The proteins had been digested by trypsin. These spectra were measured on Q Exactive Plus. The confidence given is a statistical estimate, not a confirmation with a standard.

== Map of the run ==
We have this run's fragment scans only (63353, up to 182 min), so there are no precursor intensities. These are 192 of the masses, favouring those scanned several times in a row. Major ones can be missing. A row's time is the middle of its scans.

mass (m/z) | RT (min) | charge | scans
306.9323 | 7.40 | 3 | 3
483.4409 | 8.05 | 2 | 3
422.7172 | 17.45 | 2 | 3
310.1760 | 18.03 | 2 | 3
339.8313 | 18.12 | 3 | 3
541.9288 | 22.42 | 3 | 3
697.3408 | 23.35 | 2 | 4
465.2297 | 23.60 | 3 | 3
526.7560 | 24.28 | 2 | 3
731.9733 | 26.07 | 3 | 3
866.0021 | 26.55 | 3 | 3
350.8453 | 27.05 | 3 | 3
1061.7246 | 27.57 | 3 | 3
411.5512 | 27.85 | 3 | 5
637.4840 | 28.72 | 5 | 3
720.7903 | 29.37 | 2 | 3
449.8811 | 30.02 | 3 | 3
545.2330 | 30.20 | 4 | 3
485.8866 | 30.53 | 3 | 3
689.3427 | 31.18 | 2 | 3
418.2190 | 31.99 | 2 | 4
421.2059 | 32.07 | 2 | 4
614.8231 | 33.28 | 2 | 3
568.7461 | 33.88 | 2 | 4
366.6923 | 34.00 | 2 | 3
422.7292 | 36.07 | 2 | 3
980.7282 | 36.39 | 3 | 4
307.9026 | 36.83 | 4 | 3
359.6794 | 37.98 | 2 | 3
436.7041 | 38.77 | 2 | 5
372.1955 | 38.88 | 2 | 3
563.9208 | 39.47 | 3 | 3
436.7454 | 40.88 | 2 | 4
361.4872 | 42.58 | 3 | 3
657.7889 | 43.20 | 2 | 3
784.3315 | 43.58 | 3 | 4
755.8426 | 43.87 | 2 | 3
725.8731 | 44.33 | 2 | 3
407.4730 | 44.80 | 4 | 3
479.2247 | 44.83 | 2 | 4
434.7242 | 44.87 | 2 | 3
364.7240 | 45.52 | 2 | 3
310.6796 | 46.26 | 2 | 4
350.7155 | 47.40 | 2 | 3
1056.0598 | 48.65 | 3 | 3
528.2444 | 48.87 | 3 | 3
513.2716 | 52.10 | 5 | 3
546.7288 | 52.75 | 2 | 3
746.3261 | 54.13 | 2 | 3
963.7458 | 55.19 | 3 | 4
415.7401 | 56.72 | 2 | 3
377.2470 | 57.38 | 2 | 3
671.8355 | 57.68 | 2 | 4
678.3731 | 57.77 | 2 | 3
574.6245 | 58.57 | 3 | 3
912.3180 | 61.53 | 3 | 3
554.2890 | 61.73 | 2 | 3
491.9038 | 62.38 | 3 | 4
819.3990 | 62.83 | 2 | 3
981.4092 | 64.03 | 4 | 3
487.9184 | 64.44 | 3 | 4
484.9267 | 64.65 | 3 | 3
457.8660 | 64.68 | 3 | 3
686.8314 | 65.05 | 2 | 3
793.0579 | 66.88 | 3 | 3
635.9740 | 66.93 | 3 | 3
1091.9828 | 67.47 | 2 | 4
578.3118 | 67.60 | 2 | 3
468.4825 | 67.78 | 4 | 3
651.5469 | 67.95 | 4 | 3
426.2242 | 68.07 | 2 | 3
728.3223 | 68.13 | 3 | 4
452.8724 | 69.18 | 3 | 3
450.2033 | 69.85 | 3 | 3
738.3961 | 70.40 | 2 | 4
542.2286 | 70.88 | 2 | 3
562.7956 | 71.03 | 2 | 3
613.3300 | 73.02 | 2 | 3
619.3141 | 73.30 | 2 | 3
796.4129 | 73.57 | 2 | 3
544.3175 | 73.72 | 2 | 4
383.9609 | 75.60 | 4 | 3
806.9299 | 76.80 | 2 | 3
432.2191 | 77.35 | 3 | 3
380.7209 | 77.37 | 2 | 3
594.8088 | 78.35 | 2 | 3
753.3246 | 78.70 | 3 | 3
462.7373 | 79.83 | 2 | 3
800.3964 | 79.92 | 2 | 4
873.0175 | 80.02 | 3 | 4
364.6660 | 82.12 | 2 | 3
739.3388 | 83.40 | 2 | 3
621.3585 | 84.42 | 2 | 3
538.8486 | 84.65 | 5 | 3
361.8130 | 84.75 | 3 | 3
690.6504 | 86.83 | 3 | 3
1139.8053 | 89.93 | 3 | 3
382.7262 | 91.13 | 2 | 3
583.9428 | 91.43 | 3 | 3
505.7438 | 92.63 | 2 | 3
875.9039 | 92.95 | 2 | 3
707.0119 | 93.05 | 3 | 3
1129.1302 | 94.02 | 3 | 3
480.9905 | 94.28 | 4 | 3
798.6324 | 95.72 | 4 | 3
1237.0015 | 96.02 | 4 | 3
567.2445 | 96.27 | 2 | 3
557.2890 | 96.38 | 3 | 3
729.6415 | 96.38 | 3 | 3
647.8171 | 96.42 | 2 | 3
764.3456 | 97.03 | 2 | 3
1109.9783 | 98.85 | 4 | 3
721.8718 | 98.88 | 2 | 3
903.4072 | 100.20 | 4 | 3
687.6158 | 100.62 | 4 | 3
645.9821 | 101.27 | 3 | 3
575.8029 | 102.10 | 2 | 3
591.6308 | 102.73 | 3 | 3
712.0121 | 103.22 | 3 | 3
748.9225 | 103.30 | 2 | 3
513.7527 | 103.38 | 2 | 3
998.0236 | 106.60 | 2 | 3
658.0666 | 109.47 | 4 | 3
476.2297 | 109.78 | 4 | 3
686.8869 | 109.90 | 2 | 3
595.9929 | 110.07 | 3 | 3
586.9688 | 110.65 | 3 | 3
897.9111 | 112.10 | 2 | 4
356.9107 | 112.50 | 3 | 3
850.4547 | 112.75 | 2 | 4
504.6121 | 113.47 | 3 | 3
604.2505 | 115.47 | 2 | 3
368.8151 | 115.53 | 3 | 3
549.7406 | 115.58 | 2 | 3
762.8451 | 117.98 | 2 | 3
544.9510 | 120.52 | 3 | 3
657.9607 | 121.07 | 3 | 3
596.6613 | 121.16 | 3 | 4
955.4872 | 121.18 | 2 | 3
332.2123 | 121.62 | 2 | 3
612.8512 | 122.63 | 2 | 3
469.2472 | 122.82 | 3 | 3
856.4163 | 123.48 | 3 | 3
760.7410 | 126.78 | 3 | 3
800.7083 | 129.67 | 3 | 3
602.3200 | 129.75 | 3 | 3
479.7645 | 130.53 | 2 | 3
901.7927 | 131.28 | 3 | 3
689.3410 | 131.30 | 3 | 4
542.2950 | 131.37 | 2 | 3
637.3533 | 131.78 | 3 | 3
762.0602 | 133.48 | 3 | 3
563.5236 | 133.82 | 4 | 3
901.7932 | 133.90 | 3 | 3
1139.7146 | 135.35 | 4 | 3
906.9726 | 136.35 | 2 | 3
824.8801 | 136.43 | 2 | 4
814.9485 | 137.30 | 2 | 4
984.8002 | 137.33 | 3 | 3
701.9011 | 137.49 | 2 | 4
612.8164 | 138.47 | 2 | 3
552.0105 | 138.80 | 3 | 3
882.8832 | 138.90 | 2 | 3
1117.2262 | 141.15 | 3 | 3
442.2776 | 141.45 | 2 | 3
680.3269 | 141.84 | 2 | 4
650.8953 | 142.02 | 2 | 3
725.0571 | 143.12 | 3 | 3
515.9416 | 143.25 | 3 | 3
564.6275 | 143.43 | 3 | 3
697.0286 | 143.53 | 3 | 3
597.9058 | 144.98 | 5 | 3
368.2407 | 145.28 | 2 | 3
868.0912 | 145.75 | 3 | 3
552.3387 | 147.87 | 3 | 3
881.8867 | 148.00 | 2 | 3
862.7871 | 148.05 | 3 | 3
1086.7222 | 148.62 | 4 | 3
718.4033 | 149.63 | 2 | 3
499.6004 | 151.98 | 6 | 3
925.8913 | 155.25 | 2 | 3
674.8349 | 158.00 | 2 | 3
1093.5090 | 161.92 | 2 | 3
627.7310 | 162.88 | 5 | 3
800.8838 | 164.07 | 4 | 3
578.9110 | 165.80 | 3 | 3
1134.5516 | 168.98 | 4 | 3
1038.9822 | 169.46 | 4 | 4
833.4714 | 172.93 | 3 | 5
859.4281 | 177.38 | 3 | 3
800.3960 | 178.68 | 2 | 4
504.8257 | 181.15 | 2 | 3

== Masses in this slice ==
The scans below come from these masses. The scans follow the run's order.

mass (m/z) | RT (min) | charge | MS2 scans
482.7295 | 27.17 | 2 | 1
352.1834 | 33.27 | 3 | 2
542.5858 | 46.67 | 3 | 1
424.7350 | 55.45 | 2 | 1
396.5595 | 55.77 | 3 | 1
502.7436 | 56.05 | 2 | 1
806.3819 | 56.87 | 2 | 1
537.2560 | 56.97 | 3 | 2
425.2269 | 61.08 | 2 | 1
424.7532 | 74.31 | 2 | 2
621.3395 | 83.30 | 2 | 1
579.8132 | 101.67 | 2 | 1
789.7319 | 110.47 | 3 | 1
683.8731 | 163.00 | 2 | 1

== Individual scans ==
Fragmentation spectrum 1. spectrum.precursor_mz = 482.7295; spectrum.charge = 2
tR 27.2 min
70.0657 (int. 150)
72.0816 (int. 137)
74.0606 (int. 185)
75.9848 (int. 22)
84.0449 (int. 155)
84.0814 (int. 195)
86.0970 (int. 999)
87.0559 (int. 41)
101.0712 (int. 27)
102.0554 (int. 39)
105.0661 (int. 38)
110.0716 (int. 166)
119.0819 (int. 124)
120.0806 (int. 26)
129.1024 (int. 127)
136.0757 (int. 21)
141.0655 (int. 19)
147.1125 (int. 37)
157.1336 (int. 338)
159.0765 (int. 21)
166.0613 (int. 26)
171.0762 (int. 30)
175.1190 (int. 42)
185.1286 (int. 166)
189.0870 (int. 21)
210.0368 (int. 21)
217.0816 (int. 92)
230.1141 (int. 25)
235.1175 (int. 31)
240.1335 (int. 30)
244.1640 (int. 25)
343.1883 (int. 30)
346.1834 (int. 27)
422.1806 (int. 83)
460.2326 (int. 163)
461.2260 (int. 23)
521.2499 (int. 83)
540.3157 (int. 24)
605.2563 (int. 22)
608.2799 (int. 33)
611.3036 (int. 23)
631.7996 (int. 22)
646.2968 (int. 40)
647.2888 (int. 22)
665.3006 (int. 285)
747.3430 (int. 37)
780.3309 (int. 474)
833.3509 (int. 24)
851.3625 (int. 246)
Candidates:
#1 IADGSVSC[+57.0215]R, 0.99
Fragment assignments: 175.1190 = y1, 422.1806 = y3, 521.2499 = y4, 608.2799 = y5, 665.3006 = y6, 780.3309 = y7, 851.3625 = y8, 185.1286 = b2, 647.2888 = y6-H2O, 833.3509 = y8-H2O, 157.1336 = a2, 72.0816 = immonium V, 86.0970 = immonium L/I

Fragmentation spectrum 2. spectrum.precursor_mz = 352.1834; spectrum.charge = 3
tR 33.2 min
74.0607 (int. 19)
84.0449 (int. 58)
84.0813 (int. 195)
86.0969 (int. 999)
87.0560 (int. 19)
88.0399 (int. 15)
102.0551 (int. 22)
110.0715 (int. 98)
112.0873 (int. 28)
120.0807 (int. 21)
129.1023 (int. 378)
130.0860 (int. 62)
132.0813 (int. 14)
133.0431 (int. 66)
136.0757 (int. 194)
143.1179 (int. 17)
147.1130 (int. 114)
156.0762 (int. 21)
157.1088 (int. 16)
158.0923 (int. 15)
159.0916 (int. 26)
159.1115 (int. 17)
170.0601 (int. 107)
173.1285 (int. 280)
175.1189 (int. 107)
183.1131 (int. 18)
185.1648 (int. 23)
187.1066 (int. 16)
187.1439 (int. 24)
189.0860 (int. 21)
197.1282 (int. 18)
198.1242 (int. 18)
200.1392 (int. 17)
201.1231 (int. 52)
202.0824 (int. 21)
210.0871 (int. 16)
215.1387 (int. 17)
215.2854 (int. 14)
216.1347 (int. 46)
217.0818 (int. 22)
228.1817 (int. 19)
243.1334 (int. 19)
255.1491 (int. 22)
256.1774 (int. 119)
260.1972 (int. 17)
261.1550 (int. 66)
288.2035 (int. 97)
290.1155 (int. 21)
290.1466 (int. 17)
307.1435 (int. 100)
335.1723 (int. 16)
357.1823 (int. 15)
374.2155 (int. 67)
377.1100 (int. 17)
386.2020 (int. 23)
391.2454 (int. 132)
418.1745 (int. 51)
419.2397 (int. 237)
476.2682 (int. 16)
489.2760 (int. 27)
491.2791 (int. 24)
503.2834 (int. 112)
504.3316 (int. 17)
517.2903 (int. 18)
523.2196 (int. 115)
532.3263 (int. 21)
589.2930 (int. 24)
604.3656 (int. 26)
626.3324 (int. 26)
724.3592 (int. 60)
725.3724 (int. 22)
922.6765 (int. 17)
Candidates:
#1 RVYLSEC[+57.0215]K, 0.98
Fragment assignments: 147.1130 = y1, 74.0607 = y1(2+), 307.1435 = y2, 523.2196 = y4, 256.1774 = b2, 419.2397 = b3, 532.3263 = b4, 129.1023 = y1-H2O, 130.0860 = y1-NH3, 290.1155 = y2-NH3, 418.1745 = y3-H2O, 210.0871 = y3-NH3(2+), 120.0807 = b2-NH3(2+), 228.1817 = a2, 391.2454 = a3, 504.3316 = a4, 173.1285 = internal-LS-CO, 183.1131 = internal-LS-H2O, 189.0860 = internal-SE-CO, 201.1231 = internal-LS, 217.0818 = internal-SE, 84.0449 = immonium E-H2O, 84.0813 = immonium K-NH3, 86.0969 = immonium L/I, 102.0551 = immonium E, 112.0873 = immonium R-NH3, 133.0431 = immonium C(cam), 136.0757 = immonium Y

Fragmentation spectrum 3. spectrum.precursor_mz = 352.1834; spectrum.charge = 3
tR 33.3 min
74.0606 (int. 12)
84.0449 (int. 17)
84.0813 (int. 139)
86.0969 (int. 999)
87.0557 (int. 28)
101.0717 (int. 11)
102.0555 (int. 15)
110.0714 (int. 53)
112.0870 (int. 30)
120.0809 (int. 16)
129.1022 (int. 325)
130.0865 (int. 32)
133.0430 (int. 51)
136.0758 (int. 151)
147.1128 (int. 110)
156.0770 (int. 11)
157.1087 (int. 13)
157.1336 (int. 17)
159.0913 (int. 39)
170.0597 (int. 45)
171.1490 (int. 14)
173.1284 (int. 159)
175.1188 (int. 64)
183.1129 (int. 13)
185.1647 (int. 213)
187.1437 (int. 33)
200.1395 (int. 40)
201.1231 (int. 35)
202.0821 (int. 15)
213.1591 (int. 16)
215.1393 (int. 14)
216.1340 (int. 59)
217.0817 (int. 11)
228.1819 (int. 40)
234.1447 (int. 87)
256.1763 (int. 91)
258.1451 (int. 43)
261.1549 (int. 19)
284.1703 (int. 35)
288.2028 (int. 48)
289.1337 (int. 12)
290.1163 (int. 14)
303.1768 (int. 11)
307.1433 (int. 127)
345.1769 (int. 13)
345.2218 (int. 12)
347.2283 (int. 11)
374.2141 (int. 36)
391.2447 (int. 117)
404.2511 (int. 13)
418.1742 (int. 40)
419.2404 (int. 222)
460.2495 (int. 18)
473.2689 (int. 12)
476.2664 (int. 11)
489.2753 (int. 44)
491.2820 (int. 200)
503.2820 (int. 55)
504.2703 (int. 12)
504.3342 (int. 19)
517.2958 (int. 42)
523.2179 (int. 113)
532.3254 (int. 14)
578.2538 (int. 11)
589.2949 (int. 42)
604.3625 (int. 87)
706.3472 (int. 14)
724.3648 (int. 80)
Same precursor as scan 2 and at about the same time. The peaks in common include scan 2's b2, b3, b4, y1, y1(2+), y2 and y4.
Candidates:
#1 RVYLSEC[+57.0215]K, 0.99
Fragment assignments: 147.1128 = y1, 74.0606 = y1(2+), 307.1433 = y2, 523.2179 = y4, 256.1763 = b2, 419.2404 = b3, 532.3254 = b4, 129.1022 = y1-H2O, 130.0865 = y1-NH3, 289.1337 = y2-H2O, 290.1163 = y2-NH3, 418.1742 = y3-H2O, 120.0809 = b2-NH3(2+), 228.1819 = a2, 391.2447 = a3, 173.1284 = internal-LS-CO, 183.1129 = internal-LS-H2O, 201.1231 = internal-LS, 217.0817 = internal-SE, 84.0449 = immonium E-H2O, 84.0813 = immonium K-NH3, 86.0969 = immonium L/I, 102.0555 = immonium E, 112.0870 = immonium R-NH3, 133.0430 = immonium C(cam), 136.0758 = immonium Y

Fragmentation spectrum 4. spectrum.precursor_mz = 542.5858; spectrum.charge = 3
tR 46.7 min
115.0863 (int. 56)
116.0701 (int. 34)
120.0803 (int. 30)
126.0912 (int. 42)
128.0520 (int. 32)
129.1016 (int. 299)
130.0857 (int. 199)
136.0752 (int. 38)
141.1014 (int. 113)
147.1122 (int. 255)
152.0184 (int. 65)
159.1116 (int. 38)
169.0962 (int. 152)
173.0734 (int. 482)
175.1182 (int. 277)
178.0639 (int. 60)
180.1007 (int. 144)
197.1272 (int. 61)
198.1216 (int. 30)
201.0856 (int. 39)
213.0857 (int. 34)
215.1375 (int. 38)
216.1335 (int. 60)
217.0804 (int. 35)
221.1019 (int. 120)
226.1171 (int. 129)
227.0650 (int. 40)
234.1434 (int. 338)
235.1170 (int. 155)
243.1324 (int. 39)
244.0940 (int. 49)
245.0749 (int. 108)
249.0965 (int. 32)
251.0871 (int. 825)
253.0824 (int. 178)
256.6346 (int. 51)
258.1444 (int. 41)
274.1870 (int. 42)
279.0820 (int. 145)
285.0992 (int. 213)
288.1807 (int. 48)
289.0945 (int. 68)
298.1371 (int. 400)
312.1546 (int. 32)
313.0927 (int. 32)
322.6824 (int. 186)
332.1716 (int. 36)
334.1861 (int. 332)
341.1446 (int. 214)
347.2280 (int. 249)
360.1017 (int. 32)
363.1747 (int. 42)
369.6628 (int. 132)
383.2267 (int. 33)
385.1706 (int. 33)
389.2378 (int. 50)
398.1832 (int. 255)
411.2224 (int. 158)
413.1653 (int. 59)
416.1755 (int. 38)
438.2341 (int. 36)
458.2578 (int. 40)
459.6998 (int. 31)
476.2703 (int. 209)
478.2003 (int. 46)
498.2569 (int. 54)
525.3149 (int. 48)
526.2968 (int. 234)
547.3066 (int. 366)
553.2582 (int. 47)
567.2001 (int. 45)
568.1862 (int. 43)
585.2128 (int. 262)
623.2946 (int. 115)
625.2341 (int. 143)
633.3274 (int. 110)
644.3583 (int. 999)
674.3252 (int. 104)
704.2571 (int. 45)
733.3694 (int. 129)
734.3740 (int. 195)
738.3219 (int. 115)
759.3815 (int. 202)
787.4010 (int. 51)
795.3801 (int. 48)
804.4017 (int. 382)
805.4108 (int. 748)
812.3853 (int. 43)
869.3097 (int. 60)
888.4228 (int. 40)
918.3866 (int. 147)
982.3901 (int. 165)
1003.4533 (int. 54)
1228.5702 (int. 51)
Candidates:
#1 IM[+15.9949]HPQDEDPAELSK, 0.99
Fragment assignments: 147.1122 = y1, 234.1434 = y2, 347.2280 = y3, 476.2703 = y4, 547.3066 = y5, 644.3583 = y6, 322.6824 = y6(2+), 759.3815 = y7, 888.4228 = y8, 1003.4533 = y9, 1228.5702 = y11, 398.1832 = b3, 623.2946 = b5, 312.1546 = b5(2+), 738.3219 = b6, 369.6628 = b6(2+), 982.3901 = b8, 129.1016 = y1-H2O, 130.0857 = y1-NH3, 216.1335 = y2-H2O, 458.2578 = y4-H2O, 197.1272 = b2-CH4SO, 334.1861 = b3-CH4SO, 674.3252 = b6-CH4SO, 918.3866 = b8-CH4SO, 298.1371 = internal-PAE, 341.1446 = internal-PQD, 360.1017 = internal-DED, 363.1747 = internal-HPQ, 411.2224 = internal-PAEL, 413.1653 = internal-EDPA, 478.2003 = internal-HPQD, 498.2569 = internal-PAELS, 585.2128 = internal-PQDED

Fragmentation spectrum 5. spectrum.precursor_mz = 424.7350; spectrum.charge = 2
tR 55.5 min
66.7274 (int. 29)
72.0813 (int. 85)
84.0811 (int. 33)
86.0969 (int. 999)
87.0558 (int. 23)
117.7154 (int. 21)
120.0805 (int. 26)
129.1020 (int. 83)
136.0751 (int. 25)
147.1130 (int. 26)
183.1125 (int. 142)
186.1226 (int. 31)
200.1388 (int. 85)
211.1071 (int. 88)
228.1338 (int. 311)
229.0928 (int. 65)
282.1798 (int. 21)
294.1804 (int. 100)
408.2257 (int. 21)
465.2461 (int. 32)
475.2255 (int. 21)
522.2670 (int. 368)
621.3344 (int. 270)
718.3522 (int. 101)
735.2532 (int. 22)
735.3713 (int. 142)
Candidates:
#1 LNVGGNFK, 0.99
Fragment assignments: 147.1130 = y1, 294.1804 = y2, 408.2257 = y3, 465.2461 = y4, 522.2670 = y5, 621.3344 = y6, 735.3713 = y7, 228.1338 = b2, 129.1020 = y1-H2O, 718.3522 = y7-NH3, 211.1071 = b2-NH3, 200.1388 = a2, 229.0928 = internal-GGN, 72.0813 = immonium V, 84.0811 = immonium K-NH3, 86.0969 = immonium L/I, 87.0558 = immonium N, 120.0805 = immonium F

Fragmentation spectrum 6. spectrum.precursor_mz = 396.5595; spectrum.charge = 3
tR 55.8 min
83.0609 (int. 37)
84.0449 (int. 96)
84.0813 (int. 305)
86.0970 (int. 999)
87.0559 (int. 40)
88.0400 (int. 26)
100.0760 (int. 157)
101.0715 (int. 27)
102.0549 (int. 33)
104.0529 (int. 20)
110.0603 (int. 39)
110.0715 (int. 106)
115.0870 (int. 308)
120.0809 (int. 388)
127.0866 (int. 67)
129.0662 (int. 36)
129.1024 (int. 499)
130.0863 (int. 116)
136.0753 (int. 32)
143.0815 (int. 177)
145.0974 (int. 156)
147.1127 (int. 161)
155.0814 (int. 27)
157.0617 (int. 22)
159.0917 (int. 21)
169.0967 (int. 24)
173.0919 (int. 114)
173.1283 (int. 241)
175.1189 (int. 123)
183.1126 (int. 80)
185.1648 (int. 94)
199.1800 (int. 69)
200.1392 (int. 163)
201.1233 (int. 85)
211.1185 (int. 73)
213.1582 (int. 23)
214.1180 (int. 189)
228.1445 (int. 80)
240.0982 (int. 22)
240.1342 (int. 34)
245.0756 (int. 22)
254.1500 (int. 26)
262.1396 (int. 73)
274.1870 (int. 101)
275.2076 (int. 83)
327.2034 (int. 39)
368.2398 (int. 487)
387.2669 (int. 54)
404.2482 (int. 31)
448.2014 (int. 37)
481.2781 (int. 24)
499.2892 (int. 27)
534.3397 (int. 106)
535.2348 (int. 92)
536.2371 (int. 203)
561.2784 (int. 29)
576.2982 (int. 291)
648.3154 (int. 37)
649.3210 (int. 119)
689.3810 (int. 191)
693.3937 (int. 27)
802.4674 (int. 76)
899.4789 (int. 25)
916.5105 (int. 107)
Candidates:
#1 ATVNLLGDEKK, 0.99
Fragment assignments: 147.1127 = y1, 275.2076 = y2, 404.2482 = y3, 576.2982 = y5, 689.3810 = y6, 802.4674 = y7, 916.5105 = y8, 173.0919 = b2, 499.2892 = b5, 129.1024 = y1-H2O, 130.0863 = y1-NH3, 899.4789 = y8-NH3, 155.0814 = b2-H2O, 254.1500 = b3-H2O, 481.2781 = b5-H2O, 145.0974 = a2, 327.2034 = internal-VNL, 84.0449 = immonium E-H2O, 84.0813 = immonium K-NH3, 86.0970 = immonium L/I, 87.0559 = immonium N, 88.0400 = immonium D, 102.0549 = immonium E

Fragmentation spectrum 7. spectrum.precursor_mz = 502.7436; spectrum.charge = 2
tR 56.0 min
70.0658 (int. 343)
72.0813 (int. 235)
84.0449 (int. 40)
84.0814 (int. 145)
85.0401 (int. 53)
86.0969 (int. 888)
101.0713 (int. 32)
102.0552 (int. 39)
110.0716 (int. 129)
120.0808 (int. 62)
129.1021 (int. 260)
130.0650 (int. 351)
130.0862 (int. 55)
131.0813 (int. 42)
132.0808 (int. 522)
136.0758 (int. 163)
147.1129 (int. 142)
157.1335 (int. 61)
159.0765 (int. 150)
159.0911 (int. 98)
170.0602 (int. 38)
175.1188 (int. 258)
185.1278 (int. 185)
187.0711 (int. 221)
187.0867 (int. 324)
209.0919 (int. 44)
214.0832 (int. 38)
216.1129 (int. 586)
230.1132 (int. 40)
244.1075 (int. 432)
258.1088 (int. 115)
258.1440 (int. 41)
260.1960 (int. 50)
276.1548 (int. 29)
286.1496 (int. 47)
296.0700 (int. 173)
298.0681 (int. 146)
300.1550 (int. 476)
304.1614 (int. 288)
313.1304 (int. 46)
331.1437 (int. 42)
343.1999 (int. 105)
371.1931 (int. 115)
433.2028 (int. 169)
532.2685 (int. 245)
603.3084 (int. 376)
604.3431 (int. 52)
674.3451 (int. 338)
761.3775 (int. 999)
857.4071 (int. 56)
Candidates:
#1 GWSAAVEER, 0.99
Fragment assignments: 175.1188 = y1, 304.1614 = y2, 433.2028 = y3, 532.2685 = y4, 603.3084 = y5, 674.3451 = y6, 761.3775 = y7, 244.1075 = b2, 286.1496 = y2-H2O, 313.1304 = b3-H2O, 216.1129 = a2, 131.0813 = internal-SA-CO, 159.0765 = internal-SA, 230.1132 = internal-SAA, 300.1550 = internal-AVE, 371.1931 = internal-AAVE, 72.0813 = immonium V, 84.0449 = immonium E-H2O, 102.0552 = immonium E, 159.0911 = immonium W

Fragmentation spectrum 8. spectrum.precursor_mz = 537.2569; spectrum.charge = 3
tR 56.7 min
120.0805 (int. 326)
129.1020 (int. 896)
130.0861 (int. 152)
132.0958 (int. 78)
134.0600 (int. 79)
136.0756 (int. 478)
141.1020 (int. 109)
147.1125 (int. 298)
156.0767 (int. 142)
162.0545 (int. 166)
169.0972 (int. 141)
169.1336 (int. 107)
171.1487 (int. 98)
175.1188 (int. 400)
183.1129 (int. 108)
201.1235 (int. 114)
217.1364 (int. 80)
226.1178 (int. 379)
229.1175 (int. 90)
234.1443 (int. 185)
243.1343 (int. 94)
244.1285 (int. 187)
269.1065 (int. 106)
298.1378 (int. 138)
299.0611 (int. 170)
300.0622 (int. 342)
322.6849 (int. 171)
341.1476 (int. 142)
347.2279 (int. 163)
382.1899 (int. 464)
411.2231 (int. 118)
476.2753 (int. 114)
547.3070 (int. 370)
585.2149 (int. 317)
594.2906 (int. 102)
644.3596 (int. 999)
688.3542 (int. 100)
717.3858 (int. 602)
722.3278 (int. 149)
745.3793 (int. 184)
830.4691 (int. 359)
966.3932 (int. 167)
Compared with scan 4, this peptide measures about 15.99 Da lighter. The peaks in common include scan 4's y1, y2, y3, y4, y5, y6 and y6(2+). Moved by the same mass: scan 4's b3 to 382.1899, b6 to 722.3278, b8 to 966.3932.
Candidates:
#1 IMHPQDEDPAELSK, 0.99
Fragment assignments: 147.1125 = y1, 234.1443 = y2, 347.2279 = y3, 476.2753 = y4, 547.3070 = y5, 644.3596 = y6, 322.6849 = y6(2+), 382.1899 = b3, 722.3278 = b6, 966.3932 = b8, 129.1020 = y1-H2O, 130.0861 = y1-NH3, 217.1364 = a2, 298.1378 = internal-PAE, 341.1476 = internal-PQD, 411.2231 = internal-PAEL, 585.2149 = internal-PQDED

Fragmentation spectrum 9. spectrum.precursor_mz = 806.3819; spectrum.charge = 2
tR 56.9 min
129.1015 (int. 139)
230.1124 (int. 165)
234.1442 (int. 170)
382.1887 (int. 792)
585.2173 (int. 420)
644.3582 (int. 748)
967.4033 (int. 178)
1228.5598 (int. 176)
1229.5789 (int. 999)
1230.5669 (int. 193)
Candidates:
#1 IMHPQDEDPAELSK isolated at M+2, 0.60
#2 anything else, 0.40
Fragment assignments: 234.1442 = y2, 644.3582 = y6, 1228.5598 = y11, 382.1887 = b3, 129.1015 = y1-H2O, 585.2173 = internal-PQDED

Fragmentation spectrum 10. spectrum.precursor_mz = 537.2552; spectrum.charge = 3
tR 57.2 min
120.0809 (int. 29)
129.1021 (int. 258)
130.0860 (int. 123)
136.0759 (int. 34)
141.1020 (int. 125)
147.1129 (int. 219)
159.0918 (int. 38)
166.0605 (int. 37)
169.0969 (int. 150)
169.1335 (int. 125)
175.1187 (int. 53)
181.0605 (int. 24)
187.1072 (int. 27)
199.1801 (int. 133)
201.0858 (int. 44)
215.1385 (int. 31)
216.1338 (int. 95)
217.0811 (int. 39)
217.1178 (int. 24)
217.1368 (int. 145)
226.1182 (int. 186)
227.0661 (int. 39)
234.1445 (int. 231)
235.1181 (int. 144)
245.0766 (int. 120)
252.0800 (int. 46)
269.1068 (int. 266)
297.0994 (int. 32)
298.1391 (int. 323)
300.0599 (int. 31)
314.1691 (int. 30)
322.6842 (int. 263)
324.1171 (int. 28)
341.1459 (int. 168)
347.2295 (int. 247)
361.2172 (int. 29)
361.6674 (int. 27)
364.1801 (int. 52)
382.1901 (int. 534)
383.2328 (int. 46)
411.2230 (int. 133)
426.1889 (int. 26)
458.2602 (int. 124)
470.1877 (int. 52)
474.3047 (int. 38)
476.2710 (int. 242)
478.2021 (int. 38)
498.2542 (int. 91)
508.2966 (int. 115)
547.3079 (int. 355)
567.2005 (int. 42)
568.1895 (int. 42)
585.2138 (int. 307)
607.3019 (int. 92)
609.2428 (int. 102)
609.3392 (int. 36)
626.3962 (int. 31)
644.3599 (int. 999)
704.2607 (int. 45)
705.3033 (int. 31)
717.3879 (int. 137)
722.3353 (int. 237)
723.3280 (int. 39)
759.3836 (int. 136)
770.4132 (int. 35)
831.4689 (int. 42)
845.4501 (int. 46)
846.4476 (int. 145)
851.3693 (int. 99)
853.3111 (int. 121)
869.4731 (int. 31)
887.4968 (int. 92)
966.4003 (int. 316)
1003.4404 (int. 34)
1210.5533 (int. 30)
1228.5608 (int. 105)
Same precursor as scan 8. Shared peaks include that scan's b8, y1, y2, y3, y4, y5, y6 and y6(2+).
Candidates:
#1 IMHPQDEDPAELSK, 0.99
Fragment assignments: 147.1129 = y1, 234.1445 = y2, 347.2295 = y3, 476.2710 = y4, 547.3079 = y5, 644.3599 = y6, 322.6842 = y6(2+), 759.3836 = y7, 1228.5608 = y11, 382.1901 = b3, 607.3019 = b5, 722.3353 = b6, 361.6674 = b6(2+), 851.3693 = b7, 426.1889 = b7(2+), 966.4003 = b8, 129.1021 = y1-H2O, 130.0860 = y1-NH3, 216.1338 = y2-H2O, 217.1178 = y2-NH3, 458.2602 = y4-H2O, 314.1691 = y6-NH3(2+), 1210.5533 = y11-H2O, 364.1801 = b3-H2O, 705.3033 = b6-NH3, 723.3280 = b13-H2O(2+), 217.1368 = a2, 141.1020 = internal-PA-CO, 169.0969 = internal-PA, 201.0858 = internal-AE, 217.0811 = internal-DE-CO, 226.1182 = internal-PQ, 227.0661 = internal-DE-H2O, 235.1181 = internal-HP, 245.0766 = internal-DE, 269.1068 = internal-MH, 298.1391 = internal-PAE, 341.1459 = internal-PQD, 411.2230 = internal-PAEL, 470.1877 = internal-PQDE, 478.2021 = internal-HPQD, 498.2542 = internal-PAELS, 585.2138 = internal-PQDED

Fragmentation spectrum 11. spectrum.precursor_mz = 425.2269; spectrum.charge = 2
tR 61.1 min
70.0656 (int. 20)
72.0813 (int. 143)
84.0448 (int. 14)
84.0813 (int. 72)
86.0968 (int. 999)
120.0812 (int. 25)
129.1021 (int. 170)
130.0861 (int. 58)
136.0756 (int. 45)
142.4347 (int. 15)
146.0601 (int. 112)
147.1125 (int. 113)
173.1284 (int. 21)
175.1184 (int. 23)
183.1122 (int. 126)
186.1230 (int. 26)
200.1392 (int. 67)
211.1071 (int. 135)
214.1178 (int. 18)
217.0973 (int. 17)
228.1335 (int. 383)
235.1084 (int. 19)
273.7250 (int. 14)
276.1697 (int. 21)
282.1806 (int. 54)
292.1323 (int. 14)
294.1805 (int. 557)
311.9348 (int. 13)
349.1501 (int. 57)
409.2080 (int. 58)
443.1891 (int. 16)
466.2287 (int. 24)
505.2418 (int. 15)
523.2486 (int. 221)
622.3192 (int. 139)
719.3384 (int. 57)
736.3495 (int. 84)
Relative to scan 5, this peptide measures about 0.98 Da heavier. Recurring here: scan 5's b2, y1 and y2. Moved by the same mass: that scan's y3 to 409.2080, y4 to 466.2287, y5 to 523.2486, y6 to 622.3192.
Candidates:
#1 LNVGGN[+0.9840]FK, 0.99
Fragment assignments: 147.1125 = y1, 294.1805 = y2, 409.2080 = y3, 466.2287 = y4, 523.2486 = y5, 622.3192 = y6, 228.1335 = b2, 129.1021 = y1-H2O, 130.0861 = y1-NH3, 276.1697 = y2-H2O, 719.3384 = y7-NH3, 211.1071 = b2-NH3, 200.1392 = a2, 186.1230 = internal-NV-CO, 214.1178 = internal-NV, 72.0813 = immonium V, 84.0813 = immonium K-NH3, 86.0968 = immonium L/I, 120.0812 = immonium F

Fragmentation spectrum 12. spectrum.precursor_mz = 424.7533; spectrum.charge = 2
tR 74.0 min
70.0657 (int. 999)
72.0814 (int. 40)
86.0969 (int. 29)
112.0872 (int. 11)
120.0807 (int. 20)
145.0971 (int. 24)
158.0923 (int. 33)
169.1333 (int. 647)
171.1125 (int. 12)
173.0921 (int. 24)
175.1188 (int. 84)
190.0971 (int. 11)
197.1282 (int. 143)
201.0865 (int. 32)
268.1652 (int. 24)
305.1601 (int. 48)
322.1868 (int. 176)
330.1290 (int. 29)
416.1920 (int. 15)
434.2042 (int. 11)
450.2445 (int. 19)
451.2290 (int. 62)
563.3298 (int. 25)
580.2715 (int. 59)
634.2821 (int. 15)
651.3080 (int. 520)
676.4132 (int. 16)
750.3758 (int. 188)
Candidates:
#1 TAILFQR, 0.80
#2 TAILQFR, 0.10
The peaks leave doubt about the order of one residue pair.
Fragment assignments for the first candidate: 175.1188 = y1, 450.2445 = y3, 563.3298 = y4, 676.4132 = y5, 173.0921 = b2, 158.0923 = y1-NH3, 268.1652 = b3-H2O, 145.0971 = a2, 86.0969 = immonium L/I, 112.0872 = immonium R-NH3, 120.0807 = immonium F

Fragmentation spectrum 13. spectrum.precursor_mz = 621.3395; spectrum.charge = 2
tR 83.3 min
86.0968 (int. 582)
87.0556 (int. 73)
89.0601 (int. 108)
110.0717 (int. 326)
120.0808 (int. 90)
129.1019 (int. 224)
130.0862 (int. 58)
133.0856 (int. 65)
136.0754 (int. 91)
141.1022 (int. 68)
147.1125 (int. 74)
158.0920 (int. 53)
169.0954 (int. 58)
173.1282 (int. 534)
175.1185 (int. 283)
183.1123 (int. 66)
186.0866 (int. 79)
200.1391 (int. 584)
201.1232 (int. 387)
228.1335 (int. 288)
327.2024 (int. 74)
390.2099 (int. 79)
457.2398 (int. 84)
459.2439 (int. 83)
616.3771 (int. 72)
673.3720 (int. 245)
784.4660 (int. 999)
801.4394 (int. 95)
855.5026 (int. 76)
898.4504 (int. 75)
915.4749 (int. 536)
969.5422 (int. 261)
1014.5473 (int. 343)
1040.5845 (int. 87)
Candidates:
#1 NLVNQTIFHR, 0.99
Fragment assignments: 175.1185 = y1, 459.2439 = y3, 673.3720 = y5, 801.4394 = y6, 915.4749 = y7, 1014.5473 = y8, 228.1335 = b2, 327.2024 = b3, 158.0920 = y1-NH3, 898.4504 = y7-NH3, 87.0556 = a1, 200.1391 = a2, 457.2398 = internal-NQTI, 86.0968 = immonium L/I, 110.0717 = immonium H, 120.0808 = immonium F

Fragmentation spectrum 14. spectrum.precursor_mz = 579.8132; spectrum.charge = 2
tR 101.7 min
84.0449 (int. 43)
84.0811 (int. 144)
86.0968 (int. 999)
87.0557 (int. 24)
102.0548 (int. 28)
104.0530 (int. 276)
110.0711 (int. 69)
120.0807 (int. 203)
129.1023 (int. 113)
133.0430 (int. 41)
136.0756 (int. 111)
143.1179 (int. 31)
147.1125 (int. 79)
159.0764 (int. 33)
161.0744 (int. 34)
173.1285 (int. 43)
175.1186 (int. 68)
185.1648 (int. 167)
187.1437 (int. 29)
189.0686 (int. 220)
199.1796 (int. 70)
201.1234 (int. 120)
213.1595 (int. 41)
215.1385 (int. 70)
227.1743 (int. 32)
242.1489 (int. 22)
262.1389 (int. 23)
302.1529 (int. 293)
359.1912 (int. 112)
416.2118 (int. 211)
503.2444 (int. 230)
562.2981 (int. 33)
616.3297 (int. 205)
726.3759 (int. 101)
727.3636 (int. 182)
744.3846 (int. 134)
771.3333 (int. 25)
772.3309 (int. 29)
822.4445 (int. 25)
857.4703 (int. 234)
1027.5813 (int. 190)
Candidates:
#1 MGLLQLSGPDK, 0.99
Fragment assignments: 147.1125 = y1, 262.1389 = y2, 359.1912 = y3, 416.2118 = y4, 503.2444 = y5, 616.3297 = y6, 744.3846 = y7, 857.4703 = y8, 1027.5813 = y10, 189.0686 = b2, 302.1529 = b3, 129.1023 = y1-H2O, 727.3636 = y7-NH3, 161.0744 = a2, 173.1285 = internal-LS-CO, 199.1796 = internal-LL-CO, 201.1234 = internal-LS, 227.1743 = internal-LL, 242.1489 = internal-LQ, 84.0449 = immonium Q-NH3, 84.0811 = immonium K-NH3, 86.0968 = immonium L/I, 104.0530 = immonium M

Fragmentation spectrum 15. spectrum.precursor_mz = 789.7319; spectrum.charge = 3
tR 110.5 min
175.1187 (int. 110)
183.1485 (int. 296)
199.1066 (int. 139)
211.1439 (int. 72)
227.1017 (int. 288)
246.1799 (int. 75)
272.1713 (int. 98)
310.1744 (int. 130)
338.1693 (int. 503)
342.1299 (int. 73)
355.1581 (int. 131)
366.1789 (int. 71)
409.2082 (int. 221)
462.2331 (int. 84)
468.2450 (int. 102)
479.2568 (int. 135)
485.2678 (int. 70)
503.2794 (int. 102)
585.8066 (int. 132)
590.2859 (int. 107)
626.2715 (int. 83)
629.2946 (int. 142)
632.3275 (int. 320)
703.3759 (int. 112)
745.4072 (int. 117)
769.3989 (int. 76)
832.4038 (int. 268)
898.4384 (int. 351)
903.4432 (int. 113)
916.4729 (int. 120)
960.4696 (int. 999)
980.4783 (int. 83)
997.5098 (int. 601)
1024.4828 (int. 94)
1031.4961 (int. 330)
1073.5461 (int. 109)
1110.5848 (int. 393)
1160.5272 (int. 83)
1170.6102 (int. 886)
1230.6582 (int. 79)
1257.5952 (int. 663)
Candidates:
#1 YNQLIHEVIPEDGNIEEQVK, 0.99
Fragment assignments: 246.1799 = y2, 503.2794 = y4, 632.3275 = y5, 745.4072 = y6, 916.4729 = y8, 1031.4961 = y9, 1160.5272 = y10, 1257.5952 = y11, 629.2946 = y11(2+), 769.3989 = b6, 898.4384 = b7, 997.5098 = b8, 1110.5848 = b9, 485.2678 = y4-H2O, 980.4783 = b8-NH3, 342.1299 = internal-PED, 366.1789 = internal-HEV, 479.2568 = internal-IHEV, 626.2715 = internal-PEDGNI

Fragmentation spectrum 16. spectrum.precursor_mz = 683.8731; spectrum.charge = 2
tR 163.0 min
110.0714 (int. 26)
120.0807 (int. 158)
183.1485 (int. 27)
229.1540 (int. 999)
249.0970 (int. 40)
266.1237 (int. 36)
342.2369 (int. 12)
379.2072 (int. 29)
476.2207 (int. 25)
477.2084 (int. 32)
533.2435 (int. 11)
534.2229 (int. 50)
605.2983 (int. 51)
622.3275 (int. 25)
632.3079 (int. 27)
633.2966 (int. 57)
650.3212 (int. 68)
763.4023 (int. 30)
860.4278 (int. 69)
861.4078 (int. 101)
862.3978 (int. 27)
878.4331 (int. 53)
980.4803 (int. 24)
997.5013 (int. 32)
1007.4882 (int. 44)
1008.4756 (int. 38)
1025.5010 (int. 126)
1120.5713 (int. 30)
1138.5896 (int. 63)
Candidates:
#1 QHLDGVLDFLPL, 0.99
Fragment assignments: 229.1540 = y2, 342.2369 = y3, 266.1237 = b2, 379.2072 = b3, 650.3212 = b6, 763.4023 = b7, 878.4331 = b8, 1025.5010 = b9, 1138.5896 = b10, 249.0970 = b2-NH3, 476.2207 = b4-H2O, 477.2084 = b4-NH3, 533.2435 = b5-H2O, 534.2229 = b5-NH3, 632.3079 = b6-H2O, 633.2966 = b6-NH3, 860.4278 = b8-H2O, 861.4078 = b8-NH3, 1007.4882 = b9-H2O, 1008.4756 = b9-NH3, 1120.5713 = b10-H2O, 622.3275 = a6, 997.5013 = a9, 110.0714 = immonium H, 120.0807 = immonium F

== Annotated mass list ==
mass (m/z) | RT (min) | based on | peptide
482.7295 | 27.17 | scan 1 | IADGSVSC[+57.0215]R
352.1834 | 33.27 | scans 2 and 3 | RVYLSEC[+57.0215]K
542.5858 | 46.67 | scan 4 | IM[+15.9949]HPQDEDPAELSK
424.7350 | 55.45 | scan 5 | LNVGGNFK
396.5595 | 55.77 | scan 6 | ATVNLLGDEKK
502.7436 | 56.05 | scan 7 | GWSAAVEER
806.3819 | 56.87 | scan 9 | IMHPQDEDPAELSK isolated at M+2 (uncertain)
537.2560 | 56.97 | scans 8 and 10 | IMHPQDEDPAELSK
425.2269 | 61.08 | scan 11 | LNVGGN[+0.9840]FK
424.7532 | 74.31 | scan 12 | TAILFQR (uncertain)
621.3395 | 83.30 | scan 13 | NLVNQTIFHR
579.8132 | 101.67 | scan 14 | MGLLQLSGPDK
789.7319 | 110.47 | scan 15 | YNQLIHEVIPEDGNIEEQVK
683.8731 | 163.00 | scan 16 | QHLDGVLDFLPL